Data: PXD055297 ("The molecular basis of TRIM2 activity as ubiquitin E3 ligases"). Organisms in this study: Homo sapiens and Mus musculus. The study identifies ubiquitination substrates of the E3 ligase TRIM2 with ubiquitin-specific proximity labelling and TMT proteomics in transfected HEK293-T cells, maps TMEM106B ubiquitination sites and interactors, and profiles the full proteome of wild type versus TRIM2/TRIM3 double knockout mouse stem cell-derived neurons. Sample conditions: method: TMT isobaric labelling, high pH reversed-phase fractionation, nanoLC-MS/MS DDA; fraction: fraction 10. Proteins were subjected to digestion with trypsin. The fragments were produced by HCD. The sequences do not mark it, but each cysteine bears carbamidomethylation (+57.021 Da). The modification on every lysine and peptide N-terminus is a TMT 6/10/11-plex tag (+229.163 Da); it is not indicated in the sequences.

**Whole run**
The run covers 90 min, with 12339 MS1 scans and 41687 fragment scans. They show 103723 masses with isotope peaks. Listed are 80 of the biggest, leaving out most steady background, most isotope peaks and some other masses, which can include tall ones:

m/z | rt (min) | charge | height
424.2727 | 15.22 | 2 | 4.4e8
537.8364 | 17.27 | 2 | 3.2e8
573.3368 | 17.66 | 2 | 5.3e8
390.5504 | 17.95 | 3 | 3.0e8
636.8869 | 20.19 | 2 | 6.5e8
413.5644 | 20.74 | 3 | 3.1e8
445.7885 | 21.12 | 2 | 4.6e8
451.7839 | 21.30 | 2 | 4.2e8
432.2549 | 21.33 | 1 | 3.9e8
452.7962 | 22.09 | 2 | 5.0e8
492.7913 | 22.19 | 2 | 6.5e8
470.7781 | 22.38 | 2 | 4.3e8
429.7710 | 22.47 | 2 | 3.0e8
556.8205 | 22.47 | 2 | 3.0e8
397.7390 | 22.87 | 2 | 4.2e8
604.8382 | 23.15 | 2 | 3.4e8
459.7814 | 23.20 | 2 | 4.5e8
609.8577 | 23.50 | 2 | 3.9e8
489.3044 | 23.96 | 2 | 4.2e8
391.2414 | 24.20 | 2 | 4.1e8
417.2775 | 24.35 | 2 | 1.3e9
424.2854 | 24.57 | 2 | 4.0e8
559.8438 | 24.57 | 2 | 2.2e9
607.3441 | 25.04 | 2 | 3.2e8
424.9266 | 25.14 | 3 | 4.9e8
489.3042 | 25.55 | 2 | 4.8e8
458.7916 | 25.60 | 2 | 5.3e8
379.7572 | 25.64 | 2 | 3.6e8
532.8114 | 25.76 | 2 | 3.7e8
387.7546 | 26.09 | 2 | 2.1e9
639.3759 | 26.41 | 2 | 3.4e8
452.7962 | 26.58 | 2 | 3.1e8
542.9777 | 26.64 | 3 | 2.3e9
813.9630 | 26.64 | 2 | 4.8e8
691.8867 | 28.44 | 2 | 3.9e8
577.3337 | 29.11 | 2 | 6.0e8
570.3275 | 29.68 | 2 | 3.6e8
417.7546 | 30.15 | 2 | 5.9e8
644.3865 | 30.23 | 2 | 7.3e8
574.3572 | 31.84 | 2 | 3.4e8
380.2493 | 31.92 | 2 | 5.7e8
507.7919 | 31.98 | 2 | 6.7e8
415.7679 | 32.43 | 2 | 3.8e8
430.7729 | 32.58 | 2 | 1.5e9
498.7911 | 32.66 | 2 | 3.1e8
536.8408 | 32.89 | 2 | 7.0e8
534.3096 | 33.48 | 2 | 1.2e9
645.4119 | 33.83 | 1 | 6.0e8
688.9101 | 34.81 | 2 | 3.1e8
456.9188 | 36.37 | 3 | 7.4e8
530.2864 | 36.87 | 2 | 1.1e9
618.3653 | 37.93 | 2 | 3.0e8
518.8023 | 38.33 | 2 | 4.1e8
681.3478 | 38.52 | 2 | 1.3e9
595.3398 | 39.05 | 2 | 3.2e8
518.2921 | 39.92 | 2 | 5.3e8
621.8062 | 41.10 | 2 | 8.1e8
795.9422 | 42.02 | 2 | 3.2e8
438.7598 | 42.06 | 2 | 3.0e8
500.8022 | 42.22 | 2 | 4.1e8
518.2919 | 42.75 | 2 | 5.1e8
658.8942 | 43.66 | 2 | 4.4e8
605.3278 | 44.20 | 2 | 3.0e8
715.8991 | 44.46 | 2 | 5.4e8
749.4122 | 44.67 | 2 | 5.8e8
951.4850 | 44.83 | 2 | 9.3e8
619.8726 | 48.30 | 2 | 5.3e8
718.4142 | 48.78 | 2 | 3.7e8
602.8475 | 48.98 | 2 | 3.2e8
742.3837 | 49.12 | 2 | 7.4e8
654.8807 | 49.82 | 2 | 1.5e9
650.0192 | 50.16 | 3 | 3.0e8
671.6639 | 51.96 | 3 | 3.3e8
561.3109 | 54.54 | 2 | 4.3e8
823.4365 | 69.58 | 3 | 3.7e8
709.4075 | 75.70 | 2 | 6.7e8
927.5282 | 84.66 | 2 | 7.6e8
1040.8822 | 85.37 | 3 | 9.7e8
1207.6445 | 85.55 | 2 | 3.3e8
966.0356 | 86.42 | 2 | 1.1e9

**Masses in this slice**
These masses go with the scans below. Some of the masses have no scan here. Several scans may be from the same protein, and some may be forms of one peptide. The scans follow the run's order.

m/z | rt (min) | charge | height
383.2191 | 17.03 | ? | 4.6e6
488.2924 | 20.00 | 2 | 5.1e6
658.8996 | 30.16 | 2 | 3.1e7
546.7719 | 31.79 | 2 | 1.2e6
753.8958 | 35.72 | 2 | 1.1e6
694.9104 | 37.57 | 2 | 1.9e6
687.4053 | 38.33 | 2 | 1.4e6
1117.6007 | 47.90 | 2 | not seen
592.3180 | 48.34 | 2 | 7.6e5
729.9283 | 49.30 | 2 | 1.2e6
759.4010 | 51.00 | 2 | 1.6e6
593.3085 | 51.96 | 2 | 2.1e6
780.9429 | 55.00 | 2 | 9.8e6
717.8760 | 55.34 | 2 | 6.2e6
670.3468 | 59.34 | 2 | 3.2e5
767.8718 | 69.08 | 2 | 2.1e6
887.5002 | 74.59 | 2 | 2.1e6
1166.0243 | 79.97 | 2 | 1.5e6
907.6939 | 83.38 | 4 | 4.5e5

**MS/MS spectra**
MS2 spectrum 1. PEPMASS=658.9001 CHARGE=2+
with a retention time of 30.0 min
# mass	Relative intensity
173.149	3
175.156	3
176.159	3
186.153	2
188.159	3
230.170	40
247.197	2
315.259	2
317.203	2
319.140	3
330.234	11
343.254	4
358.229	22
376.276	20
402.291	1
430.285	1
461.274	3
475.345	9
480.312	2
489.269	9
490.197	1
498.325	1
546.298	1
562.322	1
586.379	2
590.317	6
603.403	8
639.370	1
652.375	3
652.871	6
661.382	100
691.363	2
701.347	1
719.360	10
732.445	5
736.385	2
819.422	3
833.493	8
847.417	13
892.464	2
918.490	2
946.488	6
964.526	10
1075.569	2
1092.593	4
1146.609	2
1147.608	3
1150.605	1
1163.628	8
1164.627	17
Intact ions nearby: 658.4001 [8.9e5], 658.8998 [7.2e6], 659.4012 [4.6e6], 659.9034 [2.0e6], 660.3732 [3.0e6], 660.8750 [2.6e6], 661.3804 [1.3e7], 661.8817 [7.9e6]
Proposed peptide: unidentified

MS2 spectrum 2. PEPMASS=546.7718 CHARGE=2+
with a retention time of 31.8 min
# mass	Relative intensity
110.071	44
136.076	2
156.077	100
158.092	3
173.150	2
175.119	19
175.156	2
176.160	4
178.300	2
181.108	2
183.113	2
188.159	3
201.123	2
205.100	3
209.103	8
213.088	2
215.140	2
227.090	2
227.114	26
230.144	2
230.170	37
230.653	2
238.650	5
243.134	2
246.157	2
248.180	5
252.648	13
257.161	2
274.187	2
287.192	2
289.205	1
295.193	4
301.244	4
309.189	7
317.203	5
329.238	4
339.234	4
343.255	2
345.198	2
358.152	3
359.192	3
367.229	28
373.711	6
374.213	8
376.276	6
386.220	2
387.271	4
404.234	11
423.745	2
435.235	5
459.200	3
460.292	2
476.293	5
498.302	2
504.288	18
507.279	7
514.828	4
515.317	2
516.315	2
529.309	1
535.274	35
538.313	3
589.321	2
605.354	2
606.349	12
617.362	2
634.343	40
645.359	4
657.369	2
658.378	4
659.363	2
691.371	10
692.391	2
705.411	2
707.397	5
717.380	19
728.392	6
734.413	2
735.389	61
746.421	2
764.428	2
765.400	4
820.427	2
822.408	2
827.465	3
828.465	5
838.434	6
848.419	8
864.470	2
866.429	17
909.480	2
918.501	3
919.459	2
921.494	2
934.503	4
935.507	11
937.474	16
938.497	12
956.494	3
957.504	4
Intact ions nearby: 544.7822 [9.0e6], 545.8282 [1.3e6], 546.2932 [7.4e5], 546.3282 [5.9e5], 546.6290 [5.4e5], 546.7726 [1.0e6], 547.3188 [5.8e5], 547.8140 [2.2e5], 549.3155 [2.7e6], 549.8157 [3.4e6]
Proposed peptide: SSMVTMAH
Conf.: almost certain
Peak labels: 156.077 is y1 | 735.389 is b5 | 110.071 is Imm-H | 634.343 is b4 | 230.170 is tag ion | 535.274 is b3 | 227.114 is y2 | 717.380 is b5-18 | 866.429 is b6 | 937.474 is b7 | 606.349 is a4 | 404.234 is b2 | 848.419 is b6-18 | 209.103 is y2-18 | 507.279 is a3 | 838.434 is a6 | 317.203 is b1 | 707.397 is a5 | 459.200 is y4 | 358.152 is y3 | 183.113 is int. VT-18 | 201.123 is int. VT | 386.220 is b2-18 | 919.459 is b7-18 | 289.205 is a1

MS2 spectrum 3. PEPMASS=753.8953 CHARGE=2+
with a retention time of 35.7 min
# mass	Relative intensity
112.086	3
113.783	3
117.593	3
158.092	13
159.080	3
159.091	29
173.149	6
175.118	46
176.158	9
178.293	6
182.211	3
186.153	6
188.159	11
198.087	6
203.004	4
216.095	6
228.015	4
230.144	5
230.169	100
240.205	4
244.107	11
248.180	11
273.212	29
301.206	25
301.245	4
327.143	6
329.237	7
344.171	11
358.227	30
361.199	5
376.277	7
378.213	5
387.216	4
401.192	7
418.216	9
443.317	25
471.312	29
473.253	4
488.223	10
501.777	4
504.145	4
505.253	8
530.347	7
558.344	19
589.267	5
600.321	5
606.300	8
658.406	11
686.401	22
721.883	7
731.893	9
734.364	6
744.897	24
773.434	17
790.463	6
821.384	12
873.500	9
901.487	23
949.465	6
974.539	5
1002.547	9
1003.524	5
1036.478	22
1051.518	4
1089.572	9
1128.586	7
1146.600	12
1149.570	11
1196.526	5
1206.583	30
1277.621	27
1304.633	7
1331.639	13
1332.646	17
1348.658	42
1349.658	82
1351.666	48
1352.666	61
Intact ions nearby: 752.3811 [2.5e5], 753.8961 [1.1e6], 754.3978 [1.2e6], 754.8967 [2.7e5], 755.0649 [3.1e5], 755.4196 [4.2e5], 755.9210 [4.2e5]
Proposed peptide: AGLSQSQTSGWR
Conf.: almost certain
Peak labels: 230.169 is tag ion | 175.118 is y1 | 358.227 is b2 | 1206.583 is y11 | 273.212 is a1 | 471.312 is b3 | 159.091 is Imm-W | 443.317 is a3 | 301.206 is b1 | 744.897 is precursor-18(2+) | 901.487 is b7 | 686.401 is b5 | 1036.478 is y9 | 558.344 is b4 | 773.434 is b6 | 158.092 is y1-17 | 1146.600 is b10 | 821.384 is y7 | 658.406 is a5 | 244.107 is int. GW | 344.171 is y2-17 | 1149.570 is y10 | 488.223 is y4-17 | 1089.572 is b9 | 1002.547 is b8 | 873.500 is a7 | 418.216 is y3 | 606.300 is y5 | 505.253 is y4 | 1128.586 is b10-18 | 530.347 is a4 | 401.192 is y3-17 | 734.364 is y6 | 974.539 is a8 | 361.199 is y2 | 589.267 is y5-17 | 112.086 is Imm-R-17

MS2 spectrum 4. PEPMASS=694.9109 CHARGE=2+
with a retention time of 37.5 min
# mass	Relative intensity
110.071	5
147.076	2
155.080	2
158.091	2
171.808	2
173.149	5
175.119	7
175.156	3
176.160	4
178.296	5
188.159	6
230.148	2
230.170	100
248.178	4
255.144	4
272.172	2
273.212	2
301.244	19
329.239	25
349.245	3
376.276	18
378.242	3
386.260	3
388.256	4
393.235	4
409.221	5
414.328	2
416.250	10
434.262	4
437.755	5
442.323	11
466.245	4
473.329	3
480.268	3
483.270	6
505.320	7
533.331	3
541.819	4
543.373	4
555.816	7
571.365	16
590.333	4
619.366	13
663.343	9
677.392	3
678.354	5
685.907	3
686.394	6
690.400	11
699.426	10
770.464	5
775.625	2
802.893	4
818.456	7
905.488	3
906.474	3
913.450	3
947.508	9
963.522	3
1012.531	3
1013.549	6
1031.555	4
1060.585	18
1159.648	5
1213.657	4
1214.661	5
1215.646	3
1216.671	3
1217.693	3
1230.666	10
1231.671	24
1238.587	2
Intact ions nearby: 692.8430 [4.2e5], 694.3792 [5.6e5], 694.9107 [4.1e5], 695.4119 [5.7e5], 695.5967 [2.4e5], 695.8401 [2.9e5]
Proposed peptide: VLEQANEK
Conf.: almost certain
Peak labels: 230.170 is tag ion | 329.239 is b1 | 301.244 is a1 | 376.276 is y1 | 1060.585 is y7 | 571.365 is b3 | 619.366 is y3 | 442.323 is b2 | 690.400 is y4 | 699.426 is b4 | 947.508 is y6 | 818.456 is y5 | 505.320 is y2 | 686.394 is precursor-17(2+) | 1013.549 is b7 | 770.464 is b5 | 543.373 is a3 | 685.907 is precursor-18(2+) | 414.328 is a2

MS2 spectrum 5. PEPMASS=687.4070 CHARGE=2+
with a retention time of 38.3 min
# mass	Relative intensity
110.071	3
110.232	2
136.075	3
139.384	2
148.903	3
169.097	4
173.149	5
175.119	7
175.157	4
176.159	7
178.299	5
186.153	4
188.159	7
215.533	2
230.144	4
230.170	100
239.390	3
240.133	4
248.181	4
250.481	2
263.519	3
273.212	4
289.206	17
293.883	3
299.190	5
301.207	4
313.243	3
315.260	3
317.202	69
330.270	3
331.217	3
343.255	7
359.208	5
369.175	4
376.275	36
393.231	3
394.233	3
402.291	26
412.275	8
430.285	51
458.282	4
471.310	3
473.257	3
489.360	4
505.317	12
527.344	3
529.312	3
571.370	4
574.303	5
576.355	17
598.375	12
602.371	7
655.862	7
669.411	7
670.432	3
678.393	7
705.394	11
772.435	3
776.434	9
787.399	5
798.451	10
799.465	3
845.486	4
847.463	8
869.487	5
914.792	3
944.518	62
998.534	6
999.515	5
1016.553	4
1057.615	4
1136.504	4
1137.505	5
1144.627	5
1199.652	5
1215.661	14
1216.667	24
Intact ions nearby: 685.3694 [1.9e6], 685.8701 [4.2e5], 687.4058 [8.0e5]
Proposed peptide: SLPAAEAEK
Conf.: almost certain
Peak labels: 230.170 is tag ion | 317.202 is b1 | 944.518 is y7 | 430.285 is b2 | 376.275 is y1 | 402.291 is a2 | 289.206 is a1 | 576.355 is y3 | 505.317 is y2 | 598.375 is b4 | 705.394 is y4 | 798.451 is b6 | 776.434 is y5 | 412.275 is b2-18 | 847.463 is y6 | 669.411 is b5 | 678.393 is precursor-18(2+) | 998.534 is b8 | 869.487 is b7 | 1057.615 is y8 | 169.097 is int. PA | 240.133 is int. PAA | 369.175 is int. PAAE | 529.312 is y8(2+) | 527.344 is b3

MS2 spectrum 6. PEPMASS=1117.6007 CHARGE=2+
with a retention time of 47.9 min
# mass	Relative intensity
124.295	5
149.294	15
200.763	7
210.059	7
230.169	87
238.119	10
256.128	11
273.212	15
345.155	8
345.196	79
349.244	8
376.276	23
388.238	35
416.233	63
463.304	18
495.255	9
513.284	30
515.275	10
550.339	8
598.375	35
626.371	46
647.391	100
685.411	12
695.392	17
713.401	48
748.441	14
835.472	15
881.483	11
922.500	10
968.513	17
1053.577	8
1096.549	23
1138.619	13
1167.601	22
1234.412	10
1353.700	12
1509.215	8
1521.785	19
Proposed peptide: DAPISPASVASSSSTPSSK
Conf.: almost certain
Peak labels: 647.391 is y4 | 230.169 is tag ion | 345.196 is b1 | 416.233 is b2 | 713.401 is b5 | 626.371 is b4 | 388.238 is a2 | 598.375 is a4 | 513.284 is b3 | 376.276 is y1 | 1096.549 is y9 | 1167.601 is y10 | 1521.785 is y14 | 463.304 is y2 | 968.513 is b8 | 695.392 is b5-18 | 835.472 is y6 | 748.441 is y5 | 1138.619 is b10 | 1353.700 is y12 | 685.411 is a5 | 256.128 is int. SPA | 881.483 is b7 | 238.119 is int. SPA-18 | 922.500 is y7 | 550.339 is y3

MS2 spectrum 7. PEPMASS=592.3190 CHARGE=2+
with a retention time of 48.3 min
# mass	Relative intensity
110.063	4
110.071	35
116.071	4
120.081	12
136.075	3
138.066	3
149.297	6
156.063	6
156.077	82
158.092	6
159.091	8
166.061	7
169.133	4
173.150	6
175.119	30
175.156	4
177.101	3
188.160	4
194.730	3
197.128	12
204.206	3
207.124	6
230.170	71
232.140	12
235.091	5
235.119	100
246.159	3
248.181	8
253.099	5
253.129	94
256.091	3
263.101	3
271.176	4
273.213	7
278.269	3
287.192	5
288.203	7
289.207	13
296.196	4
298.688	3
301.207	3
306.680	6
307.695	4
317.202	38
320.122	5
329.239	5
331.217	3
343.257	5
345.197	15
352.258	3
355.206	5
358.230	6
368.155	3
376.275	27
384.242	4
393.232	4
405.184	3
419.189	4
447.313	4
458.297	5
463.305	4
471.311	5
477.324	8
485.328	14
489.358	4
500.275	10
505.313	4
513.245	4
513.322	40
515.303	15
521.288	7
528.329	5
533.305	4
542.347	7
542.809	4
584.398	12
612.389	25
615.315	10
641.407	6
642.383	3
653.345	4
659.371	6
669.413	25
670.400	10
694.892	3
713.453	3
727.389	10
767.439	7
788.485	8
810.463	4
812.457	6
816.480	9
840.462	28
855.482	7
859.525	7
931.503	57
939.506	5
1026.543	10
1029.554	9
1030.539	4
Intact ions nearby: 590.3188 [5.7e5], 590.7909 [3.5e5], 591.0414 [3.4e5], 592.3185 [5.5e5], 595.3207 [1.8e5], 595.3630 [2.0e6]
Proposed peptide: SPVVGFDPH
Conf.: almost certain
Peak labels: 235.119 is y2-18 | 253.129 is y2 | 156.077 is y1 | 230.170 is tag ion | 931.503 is b7 | 513.322 is b3 | 317.202 is b1 | 110.071 is Imm-H | 612.389 is b4 | 669.413 is b5 | 485.328 is a3 | 289.207 is a1 | 120.081 is Imm-F | 584.398 is a4 | 615.315 is int. PVVGFD | 816.480 is b6 | 788.485 is a6 | 320.122 is int. GFD | 419.189 is int. VGFD | 296.196 is int. PVV | 138.066 is y1-18 | 368.155 is y3

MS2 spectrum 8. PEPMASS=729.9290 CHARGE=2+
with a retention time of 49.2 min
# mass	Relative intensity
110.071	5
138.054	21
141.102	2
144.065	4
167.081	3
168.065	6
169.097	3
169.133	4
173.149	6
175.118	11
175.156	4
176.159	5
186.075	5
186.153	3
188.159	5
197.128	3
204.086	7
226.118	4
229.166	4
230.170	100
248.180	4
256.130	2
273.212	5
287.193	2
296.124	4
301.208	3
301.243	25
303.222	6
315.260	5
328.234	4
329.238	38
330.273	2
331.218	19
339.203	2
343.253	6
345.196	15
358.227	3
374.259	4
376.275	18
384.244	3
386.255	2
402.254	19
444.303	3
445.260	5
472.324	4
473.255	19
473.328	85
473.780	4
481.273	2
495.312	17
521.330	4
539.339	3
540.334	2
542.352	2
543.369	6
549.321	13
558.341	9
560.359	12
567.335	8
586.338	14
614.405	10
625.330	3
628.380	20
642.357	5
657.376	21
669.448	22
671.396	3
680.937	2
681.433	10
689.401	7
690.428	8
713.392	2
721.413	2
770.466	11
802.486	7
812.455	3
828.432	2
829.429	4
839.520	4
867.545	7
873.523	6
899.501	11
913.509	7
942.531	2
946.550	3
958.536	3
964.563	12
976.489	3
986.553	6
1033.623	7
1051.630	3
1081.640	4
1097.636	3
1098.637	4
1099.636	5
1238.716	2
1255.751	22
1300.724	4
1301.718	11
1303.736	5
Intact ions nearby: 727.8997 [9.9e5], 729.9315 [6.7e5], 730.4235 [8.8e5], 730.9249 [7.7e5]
Proposed peptide: DQLALESPK
Conf.: almost certain
Peak labels: 230.170 is tag ion | 473.328 is y2 | 657.376 is b4 | 473.255 is b2 | 376.275 is y1 | 345.196 is b1 | 586.338 is b3 | 549.321 is y8-17(2+) | 560.359 is y3 | 770.466 is b5 | 899.501 is b6 | 558.341 is a3 | 802.486 is y5 | 689.401 is y4 | 873.523 is y6 | 445.260 is a2 | 1099.636 is y8-17 13C2 | 1098.637 is y8-17 13C | 671.396 is y4-18 | 1097.636 is y8-17 | 721.413 is precursor-17(2+) | 542.352 is y3-18

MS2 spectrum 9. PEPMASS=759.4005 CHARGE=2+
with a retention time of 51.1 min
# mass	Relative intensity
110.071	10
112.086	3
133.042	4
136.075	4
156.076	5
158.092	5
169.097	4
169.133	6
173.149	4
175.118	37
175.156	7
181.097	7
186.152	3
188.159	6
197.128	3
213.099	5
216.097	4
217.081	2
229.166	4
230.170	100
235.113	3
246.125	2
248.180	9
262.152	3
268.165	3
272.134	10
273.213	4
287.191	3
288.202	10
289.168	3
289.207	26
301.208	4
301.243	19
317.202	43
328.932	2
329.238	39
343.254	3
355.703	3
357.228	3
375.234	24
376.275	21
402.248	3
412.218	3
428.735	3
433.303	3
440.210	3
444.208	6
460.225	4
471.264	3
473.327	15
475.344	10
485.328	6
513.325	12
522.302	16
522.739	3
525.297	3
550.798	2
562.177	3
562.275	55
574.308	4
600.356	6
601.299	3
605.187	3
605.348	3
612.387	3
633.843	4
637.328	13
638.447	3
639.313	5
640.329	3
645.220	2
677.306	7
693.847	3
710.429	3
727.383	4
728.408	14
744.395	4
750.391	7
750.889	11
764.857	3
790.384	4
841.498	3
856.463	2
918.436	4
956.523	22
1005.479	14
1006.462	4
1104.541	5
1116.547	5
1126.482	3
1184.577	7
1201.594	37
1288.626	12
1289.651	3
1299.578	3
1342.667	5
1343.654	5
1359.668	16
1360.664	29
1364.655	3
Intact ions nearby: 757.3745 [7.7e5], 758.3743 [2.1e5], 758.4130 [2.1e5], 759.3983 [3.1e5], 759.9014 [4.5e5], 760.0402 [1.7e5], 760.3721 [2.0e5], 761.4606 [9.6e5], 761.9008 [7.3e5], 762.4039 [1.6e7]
Proposed peptide: SPVSQLDCLNR
Conf.: almost certain
Peak labels: 230.170 is tag ion | 562.275 is y4 | 317.202 is b1 | 1201.594 is y10 | 175.118 is y1 | 289.207 is a1 | 956.523 is b7 | 728.408 is b5 | 1005.479 is y8 | 513.325 is b3 | 750.889 is precursor-17(2+) | 272.134 is y2-17 | 677.306 is y5 | 750.391 is precursor-18(2+) | 1184.577 is y10-17 | 600.356 is b4 | 485.328 is a3 | 444.208 is int. SQLD | 1104.541 is y9 | 158.092 is y1-17 | 1116.547 is b8 | 133.042 is Imm-C(cam) | 790.384 is y6 | 918.436 is y7 | 640.329 is int. PVSQLD | 841.498 is b6 | 402.248 is y3 | 412.218 is int. PVSQ | 601.299 is y10(2+) | 112.086 is Imm-R-17

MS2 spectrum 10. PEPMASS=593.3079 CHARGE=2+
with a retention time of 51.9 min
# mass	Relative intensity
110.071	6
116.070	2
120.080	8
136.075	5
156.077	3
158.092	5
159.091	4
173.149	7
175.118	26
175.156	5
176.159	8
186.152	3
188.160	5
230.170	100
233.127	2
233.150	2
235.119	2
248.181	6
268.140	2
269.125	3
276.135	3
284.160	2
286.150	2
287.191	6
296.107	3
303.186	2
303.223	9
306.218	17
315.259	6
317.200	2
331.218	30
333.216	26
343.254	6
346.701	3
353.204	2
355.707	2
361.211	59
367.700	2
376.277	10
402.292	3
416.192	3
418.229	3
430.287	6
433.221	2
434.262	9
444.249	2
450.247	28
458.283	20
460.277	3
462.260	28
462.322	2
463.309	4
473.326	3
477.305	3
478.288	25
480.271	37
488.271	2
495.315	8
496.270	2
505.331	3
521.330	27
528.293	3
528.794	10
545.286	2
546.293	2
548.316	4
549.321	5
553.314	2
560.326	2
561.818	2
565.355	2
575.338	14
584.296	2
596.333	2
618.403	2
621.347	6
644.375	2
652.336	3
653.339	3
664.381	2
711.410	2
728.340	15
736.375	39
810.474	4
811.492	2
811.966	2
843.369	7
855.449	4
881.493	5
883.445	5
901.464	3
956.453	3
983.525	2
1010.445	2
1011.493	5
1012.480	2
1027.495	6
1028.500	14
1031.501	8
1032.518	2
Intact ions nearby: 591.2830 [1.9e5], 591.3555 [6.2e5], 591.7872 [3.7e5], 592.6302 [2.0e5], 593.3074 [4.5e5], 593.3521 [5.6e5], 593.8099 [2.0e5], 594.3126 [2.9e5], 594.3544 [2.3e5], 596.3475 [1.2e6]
Proposed peptide: LDYDFQR
Conf.: almost certain
Peak labels: 230.170 is tag ion | 736.375 is b4 | 450.247 is y3 | 175.118 is y1 | 458.283 is b2 | 728.340 is y5 | 120.080 is Imm-F | 843.369 is y6 | 430.287 is a2 | 343.254 is b1 | 315.259 is a1 | 621.347 is b3 | 883.445 is b5 | 136.075 is Imm-Y | 1011.493 is b6 | 158.092 is y1-17 | 855.449 is a5 | 286.150 is y2-17 | 584.296 is precursor-18(2+) | 433.221 is y3-17

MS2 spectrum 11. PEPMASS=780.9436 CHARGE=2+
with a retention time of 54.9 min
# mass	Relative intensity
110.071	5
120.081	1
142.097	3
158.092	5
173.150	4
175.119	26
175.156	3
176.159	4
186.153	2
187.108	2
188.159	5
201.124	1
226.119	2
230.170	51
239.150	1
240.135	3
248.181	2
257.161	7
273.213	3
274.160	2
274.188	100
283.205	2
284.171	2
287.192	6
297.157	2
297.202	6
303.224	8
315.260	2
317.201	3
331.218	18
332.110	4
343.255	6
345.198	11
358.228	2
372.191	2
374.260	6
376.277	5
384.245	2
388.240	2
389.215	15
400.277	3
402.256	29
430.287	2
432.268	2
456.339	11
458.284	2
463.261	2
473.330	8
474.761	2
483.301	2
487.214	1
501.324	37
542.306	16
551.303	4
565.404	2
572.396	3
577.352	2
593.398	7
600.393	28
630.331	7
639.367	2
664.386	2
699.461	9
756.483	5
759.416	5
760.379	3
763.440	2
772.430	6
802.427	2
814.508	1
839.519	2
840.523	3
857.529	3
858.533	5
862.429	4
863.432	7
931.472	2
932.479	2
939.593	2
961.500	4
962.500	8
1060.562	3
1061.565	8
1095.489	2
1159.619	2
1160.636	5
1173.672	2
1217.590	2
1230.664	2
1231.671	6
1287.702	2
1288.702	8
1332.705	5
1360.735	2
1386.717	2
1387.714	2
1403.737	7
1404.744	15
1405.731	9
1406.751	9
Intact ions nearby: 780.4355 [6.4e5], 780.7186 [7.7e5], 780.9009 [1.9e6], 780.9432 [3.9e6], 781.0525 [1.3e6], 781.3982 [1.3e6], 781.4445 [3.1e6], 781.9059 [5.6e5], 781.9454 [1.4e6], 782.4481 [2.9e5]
Proposed peptide: TAVVVGTVTDDVR
Conf.: almost certain
Peak labels: 274.188 is y2 | 230.170 is tag ion | 501.324 is b3 | 402.256 is b2 | 600.393 is b4 | 175.119 is y1 | 331.218 is b1 | 389.215 is y3 | 699.461 is b5 | 303.224 is a1 | 473.330 is a3 | 257.161 is y2-17 | 374.260 is a2 | 772.430 is precursor-17(2+) | 756.483 is b6 | 158.092 is y1-17 | 961.500 is y9 | 862.429 is y8 | 332.110 is int. TDD | 572.396 is a4 | 857.529 is b7 | 1060.562 is y10 | 839.519 is b7-18 | 372.191 is y3-17 | 384.245 is b2-18 | 1287.702 is b11 | 1230.664 is y12 | 201.124 is int. TV | 487.214 is y4-17

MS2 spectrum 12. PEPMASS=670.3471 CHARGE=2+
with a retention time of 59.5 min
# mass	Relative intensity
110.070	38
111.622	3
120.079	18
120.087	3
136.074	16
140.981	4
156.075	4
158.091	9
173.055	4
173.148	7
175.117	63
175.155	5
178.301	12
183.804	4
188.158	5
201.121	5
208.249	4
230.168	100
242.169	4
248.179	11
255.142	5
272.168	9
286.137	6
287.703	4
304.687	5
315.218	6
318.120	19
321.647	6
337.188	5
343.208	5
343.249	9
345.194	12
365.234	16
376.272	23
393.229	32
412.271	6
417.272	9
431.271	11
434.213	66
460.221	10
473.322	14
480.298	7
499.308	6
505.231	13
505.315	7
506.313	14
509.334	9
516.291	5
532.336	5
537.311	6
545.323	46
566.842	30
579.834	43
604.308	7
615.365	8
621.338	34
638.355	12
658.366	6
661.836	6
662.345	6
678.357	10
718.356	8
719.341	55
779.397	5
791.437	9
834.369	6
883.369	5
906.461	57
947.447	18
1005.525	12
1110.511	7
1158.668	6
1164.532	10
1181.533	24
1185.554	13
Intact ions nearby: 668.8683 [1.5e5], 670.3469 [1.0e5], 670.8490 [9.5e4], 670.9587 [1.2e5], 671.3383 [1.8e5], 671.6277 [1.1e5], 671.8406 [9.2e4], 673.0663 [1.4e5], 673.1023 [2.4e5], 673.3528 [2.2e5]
Proposed peptide: YLDGLDVCR
Conf.: almost certain
Peak labels: 230.168 is tag ion | 434.213 is y3 | 175.117 is y1 | 906.461 is b6 | 719.341 is y6 | 621.338 is b3 | 393.229 is b1 | 318.120 is y2-17 | 947.447 is y8 | 365.234 is a1 | 136.074 is Imm-Y | 506.313 is b2 | 1005.525 is b7 | 678.357 is b4 | 158.091 is y1-17 | 791.437 is b5 | 834.369 is y7 | 286.137 is int. LDG

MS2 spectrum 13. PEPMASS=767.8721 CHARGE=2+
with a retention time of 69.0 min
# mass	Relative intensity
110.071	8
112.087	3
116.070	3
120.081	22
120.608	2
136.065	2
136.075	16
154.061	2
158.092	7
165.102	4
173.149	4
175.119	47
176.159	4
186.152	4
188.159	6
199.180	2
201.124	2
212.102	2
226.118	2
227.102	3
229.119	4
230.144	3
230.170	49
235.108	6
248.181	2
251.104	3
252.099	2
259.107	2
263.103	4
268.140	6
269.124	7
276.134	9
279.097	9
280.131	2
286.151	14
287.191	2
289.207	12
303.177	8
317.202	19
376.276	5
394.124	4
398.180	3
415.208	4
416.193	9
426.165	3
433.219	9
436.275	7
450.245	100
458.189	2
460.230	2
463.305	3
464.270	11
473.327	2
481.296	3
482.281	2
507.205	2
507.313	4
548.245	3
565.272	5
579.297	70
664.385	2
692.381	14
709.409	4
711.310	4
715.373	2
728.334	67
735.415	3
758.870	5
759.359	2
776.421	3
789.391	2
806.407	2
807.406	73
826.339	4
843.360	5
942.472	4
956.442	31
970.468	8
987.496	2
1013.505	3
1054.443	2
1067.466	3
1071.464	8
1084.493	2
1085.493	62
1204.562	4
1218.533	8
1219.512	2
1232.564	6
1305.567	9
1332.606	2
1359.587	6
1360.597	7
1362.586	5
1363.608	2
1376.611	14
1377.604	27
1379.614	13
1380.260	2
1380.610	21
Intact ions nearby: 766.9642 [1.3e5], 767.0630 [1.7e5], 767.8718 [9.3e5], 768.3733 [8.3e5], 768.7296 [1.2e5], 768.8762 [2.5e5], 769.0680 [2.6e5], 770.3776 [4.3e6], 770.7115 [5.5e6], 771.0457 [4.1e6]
Against scan 10, the neutral mass is about 349.13 Da heavier. Recurring here: that scan's y1, y3, y5 and y6. Shifted by that mass: that scan's b1 to 692.381 (b4 here), b2 to 807.406 (b5 here), b3 to 970.468 (b6 here), b4 to 1085.493 (b7 here), b5 to 1232.564 (b8 here).
Proposed peptide: SFDLDYDFQR
Conf.: almost certain
Peak labels: 450.245 is y3 | 807.406 is b5 | 579.297 is b3 | 728.334 is y5 | 1085.493 is b7 | 230.170 is tag ion | 175.119 is y1 | 956.442 is y7 | 120.081 is Imm-F | 317.202 is b1 | 136.075 is Imm-Y | 692.381 is b4 | 286.151 is y2-17 | 289.207 is a1 | 464.270 is b2 | 279.097 is int. DY | 433.219 is y3-17 | 276.134 is int. FQ | 970.468 is b6 | 1218.533 is y9 | 1071.464 is y8 | 303.177 is y2 | 436.275 is a2 | 158.092 is y1-17 | 235.108 is int. FD-28 | 1232.564 is b8 | 565.272 is y4 | 843.360 is y6 | 758.870 is precursor-18(2+) | 263.103 is int. FD | 394.124 is int. DYD | 942.472 is a6 | 711.310 is y5-17 | 229.119 is int. DL | 826.339 is y6-17 | 1204.562 is a8 | 251.104 is int. DY-28 | 548.245 is y4-17 | 112.087 is Imm-R-17 | 426.165 is int. YDF | 789.391 is b5-18 | 1054.443 is y8-17 | 664.385 is a4 | 759.359 is precursor-17(2+) | 507.205 is int. DLDY | 201.124 is int. DL-28

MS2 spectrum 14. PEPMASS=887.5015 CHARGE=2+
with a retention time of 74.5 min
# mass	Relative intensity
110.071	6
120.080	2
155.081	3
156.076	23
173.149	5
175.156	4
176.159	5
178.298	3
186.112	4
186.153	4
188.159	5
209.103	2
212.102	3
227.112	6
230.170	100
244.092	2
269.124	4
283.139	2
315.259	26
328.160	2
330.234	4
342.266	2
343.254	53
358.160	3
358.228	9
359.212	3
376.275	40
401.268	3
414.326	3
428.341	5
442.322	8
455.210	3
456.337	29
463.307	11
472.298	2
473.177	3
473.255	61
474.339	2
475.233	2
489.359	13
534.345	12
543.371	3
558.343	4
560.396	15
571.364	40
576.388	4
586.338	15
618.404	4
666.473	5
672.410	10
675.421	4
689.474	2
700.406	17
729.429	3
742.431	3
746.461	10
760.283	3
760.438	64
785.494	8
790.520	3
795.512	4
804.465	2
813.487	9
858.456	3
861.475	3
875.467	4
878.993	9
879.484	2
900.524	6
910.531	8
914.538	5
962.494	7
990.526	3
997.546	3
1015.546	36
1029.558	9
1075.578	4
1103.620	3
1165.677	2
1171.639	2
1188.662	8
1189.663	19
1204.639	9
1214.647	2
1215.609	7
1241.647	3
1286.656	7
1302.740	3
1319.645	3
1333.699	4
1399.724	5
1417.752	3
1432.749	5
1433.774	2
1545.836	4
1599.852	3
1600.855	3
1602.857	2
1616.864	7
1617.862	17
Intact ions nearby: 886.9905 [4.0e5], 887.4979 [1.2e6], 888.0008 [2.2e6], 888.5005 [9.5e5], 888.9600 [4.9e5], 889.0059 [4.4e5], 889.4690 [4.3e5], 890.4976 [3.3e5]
Proposed peptide: QDIPSSLEDALK
Conf.: almost certain
Peak labels: 230.170 is tag ion | 473.255 is b2 | 376.275 is y1 | 560.396 is y3 | 586.338 is b3 | 489.359 is y2 | 878.993 is precursor-17(2+) | 358.228 is b1 | 1188.662 is y9 | 900.524 is y6-17 | 558.343 is a3 | 330.234 is a1 | 675.421 is y4 | 543.371 is y3-17 | 358.160 is int. LED | 804.465 is y5 | 1171.639 is y9-17

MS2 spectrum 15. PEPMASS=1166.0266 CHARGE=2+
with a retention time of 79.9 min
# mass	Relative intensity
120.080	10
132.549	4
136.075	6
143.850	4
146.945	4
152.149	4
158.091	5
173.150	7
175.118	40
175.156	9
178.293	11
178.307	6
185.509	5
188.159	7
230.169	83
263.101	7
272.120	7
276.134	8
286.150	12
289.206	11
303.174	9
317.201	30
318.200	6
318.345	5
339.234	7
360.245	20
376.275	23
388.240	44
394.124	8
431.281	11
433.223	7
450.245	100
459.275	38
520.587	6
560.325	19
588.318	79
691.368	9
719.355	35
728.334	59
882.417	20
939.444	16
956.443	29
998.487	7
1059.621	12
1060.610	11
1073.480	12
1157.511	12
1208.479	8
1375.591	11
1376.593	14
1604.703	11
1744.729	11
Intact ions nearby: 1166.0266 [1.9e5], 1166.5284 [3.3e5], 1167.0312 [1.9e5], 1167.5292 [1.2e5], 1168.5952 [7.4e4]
Against scan 13, this peptide measures about 796.31 Da heavier. Recurring here: scan 13's b1, y1, y2, y3, y5 and y7. Moved by the same mass: scan 13's b3 to 1375.591 (b11 here).
Proposed peptide: SAAEMYGSSFDLDYDFQR
Conf.: almost certain
Peak labels: 450.245 is y3 | 230.169 is tag ion | 588.318 is b4 | 728.334 is y5 | 388.240 is b2 | 175.118 is y1 | 459.275 is b3 | 719.355 is b5 | 317.201 is b1 | 956.443 is y7 | 882.417 is b6 | 360.245 is a2 | 560.325 is a4 | 939.444 is b7 | 1376.593 is b11 13C | 286.150 is y2-17 | 1157.511 is precursor-17(2+) | 1375.591 is b11 | 289.206 is a1 | 431.281 is a3 | 120.080 is Imm-F | 303.174 is y2 | 276.134 is int. FQ | 394.124 is int. DYD | 433.223 is y3-17 | 263.101 is int. FD | 136.075 is Imm-Y | 158.091 is y1-17

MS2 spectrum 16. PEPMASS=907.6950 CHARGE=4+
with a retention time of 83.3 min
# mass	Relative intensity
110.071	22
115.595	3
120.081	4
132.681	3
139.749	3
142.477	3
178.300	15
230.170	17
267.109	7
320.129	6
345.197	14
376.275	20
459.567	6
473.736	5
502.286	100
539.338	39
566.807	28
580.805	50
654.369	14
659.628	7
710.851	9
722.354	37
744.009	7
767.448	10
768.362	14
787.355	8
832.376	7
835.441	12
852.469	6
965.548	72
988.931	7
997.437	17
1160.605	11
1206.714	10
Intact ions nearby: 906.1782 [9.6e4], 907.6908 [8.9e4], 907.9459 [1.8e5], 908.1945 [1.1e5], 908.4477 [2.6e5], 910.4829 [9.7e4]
Proposed peptide: no reliable match

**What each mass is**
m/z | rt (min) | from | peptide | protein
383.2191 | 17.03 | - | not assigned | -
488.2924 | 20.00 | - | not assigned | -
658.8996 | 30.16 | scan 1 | not assigned | -
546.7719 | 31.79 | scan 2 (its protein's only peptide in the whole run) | SSMVTMAH | Msto1 (rests on one peptide)
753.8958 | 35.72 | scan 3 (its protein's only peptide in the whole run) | AGLSQSQTSGWR | Lrrn4 (rests on one peptide)
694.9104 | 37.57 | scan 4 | VLEQANEK | Kntc1
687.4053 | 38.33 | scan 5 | SLPAAEAEK | Kntc1
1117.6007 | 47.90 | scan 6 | DAPISPASVASSSSTPSSK | Tle4
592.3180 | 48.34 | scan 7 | SPVVGFDPH | Tle4
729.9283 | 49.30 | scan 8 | DQLALESPK | Rpl18
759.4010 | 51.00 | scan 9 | SPVSQLDCLNR | Tle4 (or a close relative)
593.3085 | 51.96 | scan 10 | LDYDFQR | Hnrnpc
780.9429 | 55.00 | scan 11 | TAVVVGTVTDDVR | Rpl18
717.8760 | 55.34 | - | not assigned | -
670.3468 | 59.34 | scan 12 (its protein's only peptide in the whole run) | YLDGLDVCR | Ggcx (rests on one peptide)
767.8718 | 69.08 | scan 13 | SFDLDYDFQR | Hnrnpc
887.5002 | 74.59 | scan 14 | QDIPSSLEDALK | Kntc1
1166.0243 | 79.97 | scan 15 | SAAEMYGSSFDLDYDFQR | a variant or close relative of Hnrnpc
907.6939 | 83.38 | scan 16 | not assigned | -

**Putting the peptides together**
- Scans 4, 5 and 14: 3 peptides of Kinetochore-associated protein 1 (Kntc1, Q8C3Y4). These scans cover residues 871-882, 917-925 and 1535-1542 of its 2207 residues.
- Scans 6, 7 and 9: 3 peptides of Transducin-like enhancer protein 4 (Tle4, Q62441). These scans cover residues 288-306, 419-427 and 522-532 of its 773 residues. 1 of the peptides could also come from a close relative.
- Scans 8 and 11: 2 peptides of Large ribosomal subunit protein eL18 (Rpl18, P35980). These scans cover residues 79-91 and 124-132 of its 188 residues.
- Scans 10, 13 and 15: 3 peptides of Heterogeneous nuclear ribonucleoproteins C1/C2 (Hnrnpc, Q9Z204) or of its close relatives.